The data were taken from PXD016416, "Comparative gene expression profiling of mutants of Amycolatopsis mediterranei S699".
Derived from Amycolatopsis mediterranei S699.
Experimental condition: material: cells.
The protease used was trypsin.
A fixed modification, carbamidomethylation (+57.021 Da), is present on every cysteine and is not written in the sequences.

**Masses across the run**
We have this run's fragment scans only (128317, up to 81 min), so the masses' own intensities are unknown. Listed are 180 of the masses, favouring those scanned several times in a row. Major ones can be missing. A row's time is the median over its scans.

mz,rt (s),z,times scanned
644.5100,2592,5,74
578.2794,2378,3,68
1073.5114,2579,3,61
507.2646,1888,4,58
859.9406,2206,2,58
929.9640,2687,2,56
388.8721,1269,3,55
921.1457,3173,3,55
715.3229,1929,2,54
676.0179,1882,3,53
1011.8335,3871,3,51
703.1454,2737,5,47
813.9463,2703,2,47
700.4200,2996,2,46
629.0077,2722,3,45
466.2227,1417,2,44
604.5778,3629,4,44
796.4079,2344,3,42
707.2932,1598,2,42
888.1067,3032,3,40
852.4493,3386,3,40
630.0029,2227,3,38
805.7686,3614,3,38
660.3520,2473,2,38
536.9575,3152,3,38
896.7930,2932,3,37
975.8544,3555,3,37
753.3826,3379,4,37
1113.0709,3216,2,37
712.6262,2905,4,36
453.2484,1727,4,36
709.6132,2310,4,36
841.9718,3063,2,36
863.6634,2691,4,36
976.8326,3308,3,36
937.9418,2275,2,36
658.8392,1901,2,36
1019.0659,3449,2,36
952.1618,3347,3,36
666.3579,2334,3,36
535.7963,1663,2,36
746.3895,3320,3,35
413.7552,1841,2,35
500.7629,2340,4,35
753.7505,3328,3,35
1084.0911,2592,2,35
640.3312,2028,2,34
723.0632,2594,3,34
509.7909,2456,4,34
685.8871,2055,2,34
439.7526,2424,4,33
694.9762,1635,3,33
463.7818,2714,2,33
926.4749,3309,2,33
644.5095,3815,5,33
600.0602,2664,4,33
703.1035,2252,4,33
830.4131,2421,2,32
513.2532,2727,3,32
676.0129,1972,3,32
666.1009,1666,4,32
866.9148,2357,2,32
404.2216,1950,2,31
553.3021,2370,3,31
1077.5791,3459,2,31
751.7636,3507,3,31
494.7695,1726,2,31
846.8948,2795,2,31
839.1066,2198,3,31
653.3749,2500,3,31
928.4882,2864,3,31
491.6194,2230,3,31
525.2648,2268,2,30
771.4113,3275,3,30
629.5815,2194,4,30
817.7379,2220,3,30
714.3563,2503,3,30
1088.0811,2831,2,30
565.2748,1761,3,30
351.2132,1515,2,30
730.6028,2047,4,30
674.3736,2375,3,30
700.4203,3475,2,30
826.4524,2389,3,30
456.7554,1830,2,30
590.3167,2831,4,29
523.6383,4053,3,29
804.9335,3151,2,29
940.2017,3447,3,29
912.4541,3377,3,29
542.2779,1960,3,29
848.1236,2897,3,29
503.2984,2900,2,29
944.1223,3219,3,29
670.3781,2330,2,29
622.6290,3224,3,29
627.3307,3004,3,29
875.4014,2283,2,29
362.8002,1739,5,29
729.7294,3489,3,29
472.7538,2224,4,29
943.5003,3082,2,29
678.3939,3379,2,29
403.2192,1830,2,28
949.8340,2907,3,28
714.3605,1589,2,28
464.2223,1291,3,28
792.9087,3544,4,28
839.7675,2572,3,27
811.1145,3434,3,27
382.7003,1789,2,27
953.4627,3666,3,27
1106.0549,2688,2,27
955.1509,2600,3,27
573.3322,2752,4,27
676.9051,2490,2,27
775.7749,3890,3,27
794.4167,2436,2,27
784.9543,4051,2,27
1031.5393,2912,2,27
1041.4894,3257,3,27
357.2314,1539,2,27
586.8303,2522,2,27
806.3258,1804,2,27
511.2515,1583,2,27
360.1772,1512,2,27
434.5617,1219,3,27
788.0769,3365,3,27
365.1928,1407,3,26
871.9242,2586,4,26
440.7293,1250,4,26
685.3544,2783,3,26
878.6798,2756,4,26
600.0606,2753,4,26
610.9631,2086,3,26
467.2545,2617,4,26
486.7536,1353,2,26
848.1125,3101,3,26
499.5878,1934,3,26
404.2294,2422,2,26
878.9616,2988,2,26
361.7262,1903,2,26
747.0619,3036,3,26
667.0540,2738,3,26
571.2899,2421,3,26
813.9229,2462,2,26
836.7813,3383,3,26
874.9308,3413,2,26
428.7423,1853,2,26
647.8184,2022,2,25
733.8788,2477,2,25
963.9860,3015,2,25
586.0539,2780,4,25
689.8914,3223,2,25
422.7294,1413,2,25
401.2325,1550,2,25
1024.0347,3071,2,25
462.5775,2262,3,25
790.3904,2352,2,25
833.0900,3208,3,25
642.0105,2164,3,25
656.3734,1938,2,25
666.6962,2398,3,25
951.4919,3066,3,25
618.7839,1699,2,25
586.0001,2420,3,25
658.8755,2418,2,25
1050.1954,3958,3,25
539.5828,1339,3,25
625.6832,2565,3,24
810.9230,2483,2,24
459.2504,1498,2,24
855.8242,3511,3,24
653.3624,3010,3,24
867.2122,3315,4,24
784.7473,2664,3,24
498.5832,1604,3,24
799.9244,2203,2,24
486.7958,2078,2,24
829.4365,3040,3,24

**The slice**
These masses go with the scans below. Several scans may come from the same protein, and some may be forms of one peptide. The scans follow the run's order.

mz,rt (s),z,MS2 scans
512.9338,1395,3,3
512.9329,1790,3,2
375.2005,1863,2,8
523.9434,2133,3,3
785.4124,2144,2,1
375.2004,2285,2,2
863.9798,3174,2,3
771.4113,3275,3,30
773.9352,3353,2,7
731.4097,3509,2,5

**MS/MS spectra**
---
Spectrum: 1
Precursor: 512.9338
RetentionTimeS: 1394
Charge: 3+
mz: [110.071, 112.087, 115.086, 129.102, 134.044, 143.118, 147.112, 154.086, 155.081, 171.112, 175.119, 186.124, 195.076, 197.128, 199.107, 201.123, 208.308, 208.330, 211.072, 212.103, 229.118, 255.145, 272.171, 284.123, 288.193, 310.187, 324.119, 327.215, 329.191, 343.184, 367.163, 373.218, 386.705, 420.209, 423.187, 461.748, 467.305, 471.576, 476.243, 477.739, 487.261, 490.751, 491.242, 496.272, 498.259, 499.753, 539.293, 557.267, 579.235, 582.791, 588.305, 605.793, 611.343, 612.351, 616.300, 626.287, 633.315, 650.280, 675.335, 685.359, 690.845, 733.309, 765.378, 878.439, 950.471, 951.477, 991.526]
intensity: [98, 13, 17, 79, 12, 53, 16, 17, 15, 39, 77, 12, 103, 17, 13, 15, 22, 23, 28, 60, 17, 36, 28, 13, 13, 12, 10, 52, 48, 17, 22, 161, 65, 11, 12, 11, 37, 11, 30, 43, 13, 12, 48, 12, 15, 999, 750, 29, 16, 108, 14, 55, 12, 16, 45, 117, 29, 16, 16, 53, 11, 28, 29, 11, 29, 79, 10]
ID: AVRPDPERQDTPR
Chance of being right: 99%
Identified fragments: 112.087 [immonium R-NH3], 143.118 [a2], 171.112 [b2], 175.119 [y1], 199.107 [int. TP], 255.145 [y2-NH3], 272.171 [y2], 310.187 [b3-NH3], 327.215 [b3], 373.218 [y3], 386.705 [y6^2+], 490.751 [y8-H2O^2+], 491.242 [y8-NH3^2+], 499.753 [y8^2+], 539.293 [b5], 557.267 [y9^2+], 582.791 [b10^2+], 605.793 [y10^2+], 616.300 [y5], 626.287 [int. PERQD], 633.315 [b11^2+], 675.335 [y11-NH3^2+]

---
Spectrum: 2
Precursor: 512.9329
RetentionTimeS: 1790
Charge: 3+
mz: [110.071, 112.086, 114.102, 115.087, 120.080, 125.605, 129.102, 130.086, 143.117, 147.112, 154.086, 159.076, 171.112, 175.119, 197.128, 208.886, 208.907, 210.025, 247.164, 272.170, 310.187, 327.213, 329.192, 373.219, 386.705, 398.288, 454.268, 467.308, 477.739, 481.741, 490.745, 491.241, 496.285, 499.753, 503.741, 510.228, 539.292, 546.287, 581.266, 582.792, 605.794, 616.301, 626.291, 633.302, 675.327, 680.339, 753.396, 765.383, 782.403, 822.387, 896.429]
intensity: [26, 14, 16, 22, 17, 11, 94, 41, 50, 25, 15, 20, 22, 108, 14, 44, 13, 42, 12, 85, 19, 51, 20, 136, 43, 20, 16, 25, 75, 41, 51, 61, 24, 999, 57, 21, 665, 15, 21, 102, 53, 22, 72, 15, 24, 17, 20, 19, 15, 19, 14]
Same precursor as scan 1, but 7 min later. The peaks in common include scan 1's b10^2+, y1, y2, y3, y5, y6^2+, y8^2+ and y10^2+.
ID: AVRPDPERQDTPR
Chance of being right: 99%
Identified fragments: 112.086 [immonium R-NH3], 143.117 [a2], 171.112 [b2], 175.119 [y1], 272.170 [y2], 310.187 [b3-NH3], 327.213 [b3], 373.219 [y3], 386.705 [y6^2+], 490.745 [y8-H2O^2+], 491.241 [y8-NH3^2+], 499.753 [y8^2+], 539.292 [b5], 582.792 [b10^2+], 605.794 [y10^2+], 616.301 [y5], 626.291 [int. PERQD], 675.327 [y11-NH3^2+], 765.383 [b7]

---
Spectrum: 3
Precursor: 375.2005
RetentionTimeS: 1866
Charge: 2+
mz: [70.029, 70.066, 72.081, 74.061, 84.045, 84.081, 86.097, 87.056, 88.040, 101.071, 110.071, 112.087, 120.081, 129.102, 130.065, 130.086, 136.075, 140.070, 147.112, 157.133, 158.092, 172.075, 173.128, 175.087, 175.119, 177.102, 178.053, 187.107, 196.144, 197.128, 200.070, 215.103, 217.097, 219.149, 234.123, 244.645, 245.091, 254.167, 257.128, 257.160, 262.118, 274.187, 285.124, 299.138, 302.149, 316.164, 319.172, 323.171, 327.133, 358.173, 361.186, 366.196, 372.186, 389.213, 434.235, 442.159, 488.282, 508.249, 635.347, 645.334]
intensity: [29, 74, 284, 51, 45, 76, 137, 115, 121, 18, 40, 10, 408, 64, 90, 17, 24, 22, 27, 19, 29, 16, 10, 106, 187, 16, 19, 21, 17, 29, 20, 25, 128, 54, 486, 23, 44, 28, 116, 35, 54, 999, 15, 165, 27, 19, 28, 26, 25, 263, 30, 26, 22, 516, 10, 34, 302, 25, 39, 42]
ID: GAFLEGR
Chance of being right: 45%
Competing matches: none of these, probability 55%
Identified fragments: 84.045 [immonium E-H2O], 86.097 [immonium L/I], 101.071 [a2], 112.087 [immonium R-NH3], 120.081 [immonium F], 158.092 [y1-NH3], 175.119 [y1], 361.186 [y3], 366.196 [p-H2O^2+], 389.213 [b4]

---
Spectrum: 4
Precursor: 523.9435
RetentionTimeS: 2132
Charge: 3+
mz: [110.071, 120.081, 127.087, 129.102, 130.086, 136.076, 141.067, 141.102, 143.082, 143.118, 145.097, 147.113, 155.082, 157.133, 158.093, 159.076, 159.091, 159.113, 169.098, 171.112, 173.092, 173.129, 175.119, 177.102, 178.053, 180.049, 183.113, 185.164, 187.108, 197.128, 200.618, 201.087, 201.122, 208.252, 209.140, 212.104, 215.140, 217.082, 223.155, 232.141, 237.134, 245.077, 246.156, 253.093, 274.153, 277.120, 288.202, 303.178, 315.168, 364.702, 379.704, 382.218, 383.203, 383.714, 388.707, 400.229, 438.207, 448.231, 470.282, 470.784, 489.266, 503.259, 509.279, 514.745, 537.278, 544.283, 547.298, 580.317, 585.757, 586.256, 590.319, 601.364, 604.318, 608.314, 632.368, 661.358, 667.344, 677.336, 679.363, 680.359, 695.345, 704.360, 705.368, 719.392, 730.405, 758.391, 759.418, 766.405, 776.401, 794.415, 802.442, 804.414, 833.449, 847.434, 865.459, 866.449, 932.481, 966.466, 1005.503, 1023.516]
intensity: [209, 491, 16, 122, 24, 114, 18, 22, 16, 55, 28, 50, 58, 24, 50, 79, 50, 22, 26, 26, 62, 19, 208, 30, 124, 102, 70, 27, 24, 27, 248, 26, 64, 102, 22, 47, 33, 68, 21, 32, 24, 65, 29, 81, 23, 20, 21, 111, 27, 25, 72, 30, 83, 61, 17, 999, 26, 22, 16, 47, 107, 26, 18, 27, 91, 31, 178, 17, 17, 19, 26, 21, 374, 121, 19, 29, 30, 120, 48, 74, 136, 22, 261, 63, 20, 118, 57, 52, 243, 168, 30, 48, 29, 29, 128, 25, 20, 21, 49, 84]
ID: GSGVHVASVATGFPAGR
Chance of being right: 99%
Identified fragments: 110.071 [immonium H], 120.081 [immonium F], 141.067 [int. AS-H2O], 141.102 [int. PA-CO], 143.118 [int. VA-CO], 145.097 [int. AT-CO], 155.082 [int. AT-H2O], 158.093 [y1-NH3], 159.076 [int. AS], 159.113 [int. SV-CO], 169.098 [int. PA], 171.112 [int. VA], 173.092 [int. AT], 175.119 [y1], 187.108 [int. SV], 200.618 [y4^2+], 201.122 [y4^2+ isotope], 209.140 [int. VH-CO], 232.141 [y2], 237.134 [int. VH], 274.153 [y5^2+], 303.178 [y3], 379.704 [y8-H2O^2+], 382.218 [y4-H2O], 383.203 [y4-NH3], 388.707 [y8^2+], 400.229 [y4], 438.207 [b5], 503.259 [b12-H2O^2+], 537.278 [b6], 547.298 [y5], 580.317 [a7], 604.318 [y6], 608.314 [b7], 677.336 [b8-H2O], 695.345 [b8], 705.368 [y7], 758.391 [y8-H2O], 776.401 [y8], 794.415 [b9], 847.434 [b10-H2O], 865.459 [b10], 1005.503 [b12-H2O], 1023.516 [b12]

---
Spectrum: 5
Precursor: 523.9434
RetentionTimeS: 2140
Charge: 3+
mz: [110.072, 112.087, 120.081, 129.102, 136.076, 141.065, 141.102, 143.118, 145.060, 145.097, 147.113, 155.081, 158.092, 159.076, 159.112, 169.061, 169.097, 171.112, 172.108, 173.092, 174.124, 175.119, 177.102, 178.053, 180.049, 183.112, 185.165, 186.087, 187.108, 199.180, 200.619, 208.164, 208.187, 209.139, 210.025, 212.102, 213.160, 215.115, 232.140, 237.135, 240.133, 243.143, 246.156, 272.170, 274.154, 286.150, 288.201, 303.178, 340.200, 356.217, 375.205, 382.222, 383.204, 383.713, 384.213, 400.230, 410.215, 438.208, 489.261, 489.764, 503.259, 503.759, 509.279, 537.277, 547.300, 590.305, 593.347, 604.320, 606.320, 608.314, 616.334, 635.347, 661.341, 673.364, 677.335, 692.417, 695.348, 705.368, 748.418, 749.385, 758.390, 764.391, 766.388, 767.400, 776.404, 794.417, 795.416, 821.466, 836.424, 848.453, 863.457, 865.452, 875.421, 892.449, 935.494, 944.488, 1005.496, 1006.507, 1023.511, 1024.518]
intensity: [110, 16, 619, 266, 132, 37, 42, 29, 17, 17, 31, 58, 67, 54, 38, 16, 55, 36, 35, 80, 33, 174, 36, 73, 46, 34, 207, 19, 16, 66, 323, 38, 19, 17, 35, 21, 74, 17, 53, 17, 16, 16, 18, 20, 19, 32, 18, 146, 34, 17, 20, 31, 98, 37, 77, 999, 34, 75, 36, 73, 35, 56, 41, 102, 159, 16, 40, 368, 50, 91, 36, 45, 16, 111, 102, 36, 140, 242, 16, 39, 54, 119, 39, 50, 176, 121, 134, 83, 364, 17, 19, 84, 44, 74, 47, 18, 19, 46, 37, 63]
Same precursor as scan 4 and at about the same time. The peaks in common include that scan's y3, y4, y4^2+, y5, y5^2+, y6, y7 and y8.
ID: GSGVHVASVATGFPAGR
Chance of being right: 99%
Identified fragments: 110.072 [immonium H], 112.087 [immonium R-NH3], 120.081 [immonium F], 141.065 [int. AS-H2O], 141.102 [int. PA-CO], 143.118 [int. VA-CO], 145.060 [b2], 145.097 [int. AT-CO], 155.081 [int. AT-H2O], 158.092 [y1-NH3], 159.076 [int. AS], 159.112 [int. SV-CO], 169.097 [int. PA], 171.112 [int. VA], 173.092 [int. AT], 175.119 [y1], 187.108 [int. SV], 200.619 [y4^2+], 209.139 [int. VH-CO], 215.115 [y2-NH3], 232.140 [y2], 237.135 [int. VH], 274.154 [y5^2+], 286.150 [y3-NH3], 303.178 [y3], 382.222 [y4-H2O], 383.204 [y4-NH3], 400.230 [y4], 410.215 [a5], 438.208 [b5], 503.259 [b12-H2O^2+], 509.279 [a6], 537.277 [b6], 547.300 [y5], 590.305 [b7-H2O], 604.320 [y6], 608.314 [b7], 677.335 [b8-H2O], 695.348 [b8], 705.368 [y7], 758.390 [y8-H2O], 776.404 [y8], 794.417 [b9], 865.452 [b10], 944.488 [y10-H2O], 1023.511 [b12]

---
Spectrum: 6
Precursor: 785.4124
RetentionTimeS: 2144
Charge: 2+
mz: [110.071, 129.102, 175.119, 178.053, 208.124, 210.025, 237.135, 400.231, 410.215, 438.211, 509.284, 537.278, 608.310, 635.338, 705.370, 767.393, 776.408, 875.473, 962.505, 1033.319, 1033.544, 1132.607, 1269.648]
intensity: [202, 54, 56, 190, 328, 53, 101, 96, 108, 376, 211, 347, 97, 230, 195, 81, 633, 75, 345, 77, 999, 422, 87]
The same neutral mass as scan 4, at another charge and at about the same time. Shared peaks include scan 4's b5, b6, b7, y1, y4, y7 and y8.
ID: GSGVHVASVATGFPAGR
Chance of being right: 99%
Identified fragments: 110.071 [immonium H], 175.119 [y1], 237.135 [int. VH], 400.231 [y4], 410.215 [a5], 438.211 [b5], 509.284 [a6], 537.278 [b6], 608.310 [b7], 635.338 [y13^2+], 705.370 [y7], 776.408 [y8], 875.473 [y9], 962.505 [y10], 1033.544 [y11], 1132.607 [y12]

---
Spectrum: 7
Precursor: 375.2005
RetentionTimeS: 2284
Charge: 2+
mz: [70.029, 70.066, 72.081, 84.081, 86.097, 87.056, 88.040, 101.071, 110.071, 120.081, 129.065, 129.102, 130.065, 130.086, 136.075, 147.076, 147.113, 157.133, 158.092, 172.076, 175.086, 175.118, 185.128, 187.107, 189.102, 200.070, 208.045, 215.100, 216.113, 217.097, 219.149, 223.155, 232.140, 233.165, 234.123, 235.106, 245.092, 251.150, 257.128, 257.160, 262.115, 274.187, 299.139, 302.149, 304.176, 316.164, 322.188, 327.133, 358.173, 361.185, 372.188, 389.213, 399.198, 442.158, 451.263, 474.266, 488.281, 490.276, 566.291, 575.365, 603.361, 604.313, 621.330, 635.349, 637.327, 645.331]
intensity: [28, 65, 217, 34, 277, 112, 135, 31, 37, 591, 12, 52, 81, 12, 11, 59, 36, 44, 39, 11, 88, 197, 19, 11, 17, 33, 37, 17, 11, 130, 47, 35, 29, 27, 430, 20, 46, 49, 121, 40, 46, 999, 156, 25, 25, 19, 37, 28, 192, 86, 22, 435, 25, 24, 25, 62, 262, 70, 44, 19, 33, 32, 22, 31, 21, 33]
ID: GAFLEGR
Chance of being right: 98%
Identified fragments: 86.097 [immonium L/I], 101.071 [a2], 120.081 [immonium F], 129.065 [b2], 158.092 [y1-NH3], 175.118 [y1], 232.140 [y2], 361.185 [y3], 389.213 [b4], 474.266 [y4], 604.313 [y5-NH3], 621.330 [y5]

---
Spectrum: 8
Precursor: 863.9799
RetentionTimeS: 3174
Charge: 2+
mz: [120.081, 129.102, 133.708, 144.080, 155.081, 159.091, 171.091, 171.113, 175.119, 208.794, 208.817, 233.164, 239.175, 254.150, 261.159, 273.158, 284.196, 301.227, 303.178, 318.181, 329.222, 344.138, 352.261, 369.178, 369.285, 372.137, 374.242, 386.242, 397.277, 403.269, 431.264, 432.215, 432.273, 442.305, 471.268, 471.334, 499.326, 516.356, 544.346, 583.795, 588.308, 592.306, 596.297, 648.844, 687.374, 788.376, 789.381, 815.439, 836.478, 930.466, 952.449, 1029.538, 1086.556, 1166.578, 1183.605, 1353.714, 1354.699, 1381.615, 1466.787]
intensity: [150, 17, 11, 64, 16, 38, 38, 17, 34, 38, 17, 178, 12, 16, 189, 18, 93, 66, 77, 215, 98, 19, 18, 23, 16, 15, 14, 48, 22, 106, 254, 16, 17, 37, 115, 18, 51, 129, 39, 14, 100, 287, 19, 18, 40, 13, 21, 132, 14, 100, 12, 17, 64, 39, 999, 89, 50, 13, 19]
ID: FLLGLPGVDQVGVEQR
Chance of being right: 99%
Identified fragments: 120.081 [immonium F], 155.081 [int. PG], 171.113 [int. LG], 175.119 [y1], 233.164 [a2], 254.150 [int. PGV], 261.159 [b2], 284.196 [int. LLG], 303.178 [y2], 369.178 [int. PGVD], 374.242 [b3], 397.277 [int. LLGL], 403.269 [a4], 431.264 [b4], 432.215 [y3], 516.356 [a5], 544.346 [b5], 583.795 [y11-NH3^2+], 588.308 [y5], 592.306 [y11^2+], 648.844 [y12^2+], 687.374 [y6], 815.439 [y7], 930.466 [y8], 1029.538 [y9], 1086.556 [y10], 1166.578 [y11-NH3], 1183.605 [y11], 1353.714 [y13], 1466.787 [y14]

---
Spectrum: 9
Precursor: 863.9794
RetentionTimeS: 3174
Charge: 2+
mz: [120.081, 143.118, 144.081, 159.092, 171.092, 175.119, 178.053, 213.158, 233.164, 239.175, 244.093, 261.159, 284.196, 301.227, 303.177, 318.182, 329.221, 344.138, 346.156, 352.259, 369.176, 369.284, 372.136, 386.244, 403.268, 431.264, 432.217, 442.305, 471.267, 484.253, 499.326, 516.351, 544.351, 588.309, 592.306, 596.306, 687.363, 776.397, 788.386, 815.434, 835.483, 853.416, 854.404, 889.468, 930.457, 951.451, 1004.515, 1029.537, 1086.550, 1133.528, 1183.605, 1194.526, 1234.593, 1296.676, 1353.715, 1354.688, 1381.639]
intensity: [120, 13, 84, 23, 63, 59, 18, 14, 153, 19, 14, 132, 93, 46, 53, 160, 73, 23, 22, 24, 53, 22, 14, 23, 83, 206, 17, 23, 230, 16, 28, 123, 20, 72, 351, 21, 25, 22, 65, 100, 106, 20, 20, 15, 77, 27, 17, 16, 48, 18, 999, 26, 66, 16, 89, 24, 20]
Same precursor as scan 8 and at about the same time. Recurring here: scan 8's y5, y7, y8, y9, y10, y11, y11^2+ and y13.
ID: FLLGLPGVDQVGVEQR
Chance of being right: 99%
Identified fragments: 120.081 [immonium F], 175.119 [y1], 233.164 [a2], 244.093 [int. DQ], 261.159 [b2], 284.196 [int. LLG], 303.177 [y2], 369.176 [int. PGVD], 403.268 [a4], 431.264 [b4], 432.217 [y3], 516.351 [a5], 544.351 [b5], 588.309 [y5], 592.306 [y11^2+], 596.306 [int. PGVDQV], 815.434 [y7], 930.457 [y8], 1029.537 [y9], 1086.550 [y10], 1183.605 [y11], 1296.676 [y12], 1353.715 [y13]

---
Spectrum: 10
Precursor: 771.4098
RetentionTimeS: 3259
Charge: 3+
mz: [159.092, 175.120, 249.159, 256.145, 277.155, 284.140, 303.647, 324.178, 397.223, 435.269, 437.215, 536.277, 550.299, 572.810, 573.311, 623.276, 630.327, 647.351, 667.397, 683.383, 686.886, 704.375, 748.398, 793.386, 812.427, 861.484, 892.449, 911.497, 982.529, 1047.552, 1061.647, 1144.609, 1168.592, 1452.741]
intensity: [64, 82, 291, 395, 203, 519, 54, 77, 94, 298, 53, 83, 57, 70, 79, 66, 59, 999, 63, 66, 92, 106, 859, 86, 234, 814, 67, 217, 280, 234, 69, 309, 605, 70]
ID: YLVAVHEVAGEPWLTPDLFR
Chance of being right: 99%
Identified fragments: 159.092 [immonium W], 175.120 [y1], 249.159 [a2], 256.145 [int. PW-CO], 277.155 [b2], 284.140 [int. PW], 324.178 [y5^2+], 397.223 [int. PWL], 435.269 [y3], 437.215 [int. AVHE], 550.299 [y4], 572.810 [y9^2+], 573.311 [y9^2+ isotope], 630.327 [y5-NH3], 647.351 [y5], 683.383 [b6], 748.398 [y6], 812.427 [b7], 861.484 [y7], 911.497 [b8], 982.529 [b9], 1047.552 [y8], 1144.609 [y9], 1168.592 [b11]

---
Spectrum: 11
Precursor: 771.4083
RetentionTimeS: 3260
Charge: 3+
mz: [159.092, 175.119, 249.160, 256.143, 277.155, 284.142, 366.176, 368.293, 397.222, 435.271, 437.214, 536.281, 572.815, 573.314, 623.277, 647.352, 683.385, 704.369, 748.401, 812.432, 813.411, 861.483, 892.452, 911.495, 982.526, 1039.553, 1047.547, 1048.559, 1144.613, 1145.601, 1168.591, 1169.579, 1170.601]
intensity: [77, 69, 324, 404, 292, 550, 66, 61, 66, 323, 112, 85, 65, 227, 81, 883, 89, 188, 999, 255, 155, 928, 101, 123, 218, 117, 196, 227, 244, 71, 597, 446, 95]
Same precursor as scan 10 and at about the same time. The peaks in common include that scan's y1, y3, y5, y6, y7, y8, y9 and y9^2+.
ID: YLVAVHEVAGEPWLTPDLFR
Chance of being right: 99%
Identified fragments: 159.092 [immonium W], 175.119 [y1], 249.160 [a2], 256.143 [int. PW-CO], 277.155 [b2], 284.142 [int. PW], 366.176 [int. VHE], 397.222 [int. PWL], 435.271 [y3], 437.214 [int. AVHE], 572.815 [y9^2+], 647.352 [y5], 683.385 [b6], 748.401 [y6], 812.432 [b7], 861.483 [y7], 911.495 [b8], 982.526 [b9], 1039.553 [b10], 1047.547 [y8], 1048.559 [y8 isotope], 1144.613 [y9], 1168.591 [b11]

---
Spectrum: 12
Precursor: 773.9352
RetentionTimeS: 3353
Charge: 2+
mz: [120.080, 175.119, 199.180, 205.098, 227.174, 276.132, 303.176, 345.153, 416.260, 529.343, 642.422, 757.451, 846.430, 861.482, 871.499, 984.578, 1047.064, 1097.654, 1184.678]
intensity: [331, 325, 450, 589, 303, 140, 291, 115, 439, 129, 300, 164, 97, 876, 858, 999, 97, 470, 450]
ID: FGASSLLNDLLLQR
Chance of being right: 99%
Identified fragments: 120.080 [immonium F], 175.119 [y1], 199.180 [int. LL-CO], 205.098 [b2], 227.174 [int. LL], 276.132 [b3], 303.176 [y2], 345.153 [b4-H2O], 416.260 [y3], 529.343 [y4], 642.422 [y5], 757.451 [y6], 871.499 [y7], 984.578 [y8], 1097.654 [y9], 1184.678 [y10]

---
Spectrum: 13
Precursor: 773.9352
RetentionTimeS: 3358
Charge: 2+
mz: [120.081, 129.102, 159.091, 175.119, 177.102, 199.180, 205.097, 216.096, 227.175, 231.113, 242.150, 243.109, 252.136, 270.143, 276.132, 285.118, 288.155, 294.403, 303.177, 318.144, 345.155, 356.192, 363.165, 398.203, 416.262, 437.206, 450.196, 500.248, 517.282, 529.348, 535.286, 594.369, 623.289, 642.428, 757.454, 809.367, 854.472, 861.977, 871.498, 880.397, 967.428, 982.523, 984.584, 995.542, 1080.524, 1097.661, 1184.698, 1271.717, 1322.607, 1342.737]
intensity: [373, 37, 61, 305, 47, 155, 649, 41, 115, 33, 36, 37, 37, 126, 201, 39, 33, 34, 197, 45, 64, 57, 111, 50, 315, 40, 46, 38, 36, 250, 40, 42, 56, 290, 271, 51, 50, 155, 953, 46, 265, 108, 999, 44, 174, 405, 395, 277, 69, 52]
Same precursor as scan 12 and at about the same time. Recurring here: scan 12's y3, y4, y5, y6, y7, y8, y9 and y10.
ID: FGASSLLNDLLLQR
Chance of being right: 99%
Identified fragments: 120.081 [immonium F], 175.119 [y1], 177.102 [a2], 199.180 [int. LL-CO], 205.097 [b2], 216.096 [int. GAS], 227.175 [int. LL], 242.150 [int. LQ], 270.143 [int. SSL-H2O], 276.132 [b3], 288.155 [int. SSL], 303.177 [y2], 345.155 [b4-H2O], 363.165 [b4], 416.262 [y3], 450.196 [b5], 529.348 [y4], 642.428 [y5], 757.454 [y6], 854.472 [y7-NH3], 871.498 [y7], 984.584 [y8], 1097.661 [y9], 1184.698 [y10], 1271.717 [y11]

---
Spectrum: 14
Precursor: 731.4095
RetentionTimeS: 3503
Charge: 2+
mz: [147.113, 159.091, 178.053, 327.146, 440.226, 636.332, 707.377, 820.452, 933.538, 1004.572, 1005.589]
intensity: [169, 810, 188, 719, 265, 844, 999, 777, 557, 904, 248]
ID: ASWLALLAGGDFIK
Chance of being right: 90%
Identified fragments: 147.113 [y1], 159.091 [immonium W], 327.146 [b3-H2O], 440.226 [b4-H2O], 636.332 [y6], 707.377 [y7], 820.452 [y8], 933.538 [y9], 1004.572 [y10]

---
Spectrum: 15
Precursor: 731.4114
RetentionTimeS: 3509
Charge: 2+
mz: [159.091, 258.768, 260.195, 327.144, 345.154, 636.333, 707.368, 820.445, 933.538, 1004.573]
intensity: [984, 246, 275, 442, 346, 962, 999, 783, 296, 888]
Same precursor as scan 14 and at about the same time. Shared peaks include that scan's y6, y7, y8, y9 and y10.
ID: ASWLALLAGGDFIK
Chance of being right: 99%
Identified fragments: 159.091 [immonium W], 260.195 [y2], 327.144 [b3-H2O], 345.154 [b3], 636.333 [y6], 707.368 [y7], 820.445 [y8], 933.538 [y9], 1004.573 [y10]

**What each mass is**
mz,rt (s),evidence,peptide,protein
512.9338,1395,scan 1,AVRPDPERQDTPR,Deoxyribose-phosphate aldolase (A0A9R0NRN2)
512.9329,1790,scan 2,AVRPDPERQDTPR,Deoxyribose-phosphate aldolase (A0A9R0NRN2)
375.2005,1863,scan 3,GAFLEGR (only a guess),"Deoxyribose-phosphate aldolase (A0A9R0NRN2), if the peptide is right"
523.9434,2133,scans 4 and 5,GSGVHVASVATGFPAGR,Deoxyribose-phosphate aldolase (A0A9R0NRN2)
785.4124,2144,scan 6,GSGVHVASVATGFPAGR,Deoxyribose-phosphate aldolase (A0A9R0NRN2)
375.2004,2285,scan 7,GAFLEGR,Deoxyribose-phosphate aldolase (A0A9R0NRN2)
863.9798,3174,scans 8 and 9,FLLGLPGVDQVGVEQR,Deoxyribose-phosphate aldolase (A0A9R0NRN2)
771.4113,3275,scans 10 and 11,YLVAVHEVAGEPWLTPDLFR,Deoxyribose-phosphate aldolase (A0A9R0NRN2)
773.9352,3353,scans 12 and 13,FGASSLLNDLLLQR,Deoxyribose-phosphate aldolase (A0A9R0NRN2)
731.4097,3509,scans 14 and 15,ASWLALLAGGDFIK,Deoxyribose-phosphate aldolase (A0A9R0NRN2)

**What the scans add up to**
- Scans 1, 2, 4, 5, 6, 7, 8, 9, 10, 11, 12, 13, 14 and 15: 7 peptides of Deoxyribose-phosphate aldolase (RAM_04500, A0A9R0NRN2). These scans cover residues 30-45, 91-103, 123-139, 167-173, 211-224 and 274-307 of its 324 residues. Scan 3 may belong here too.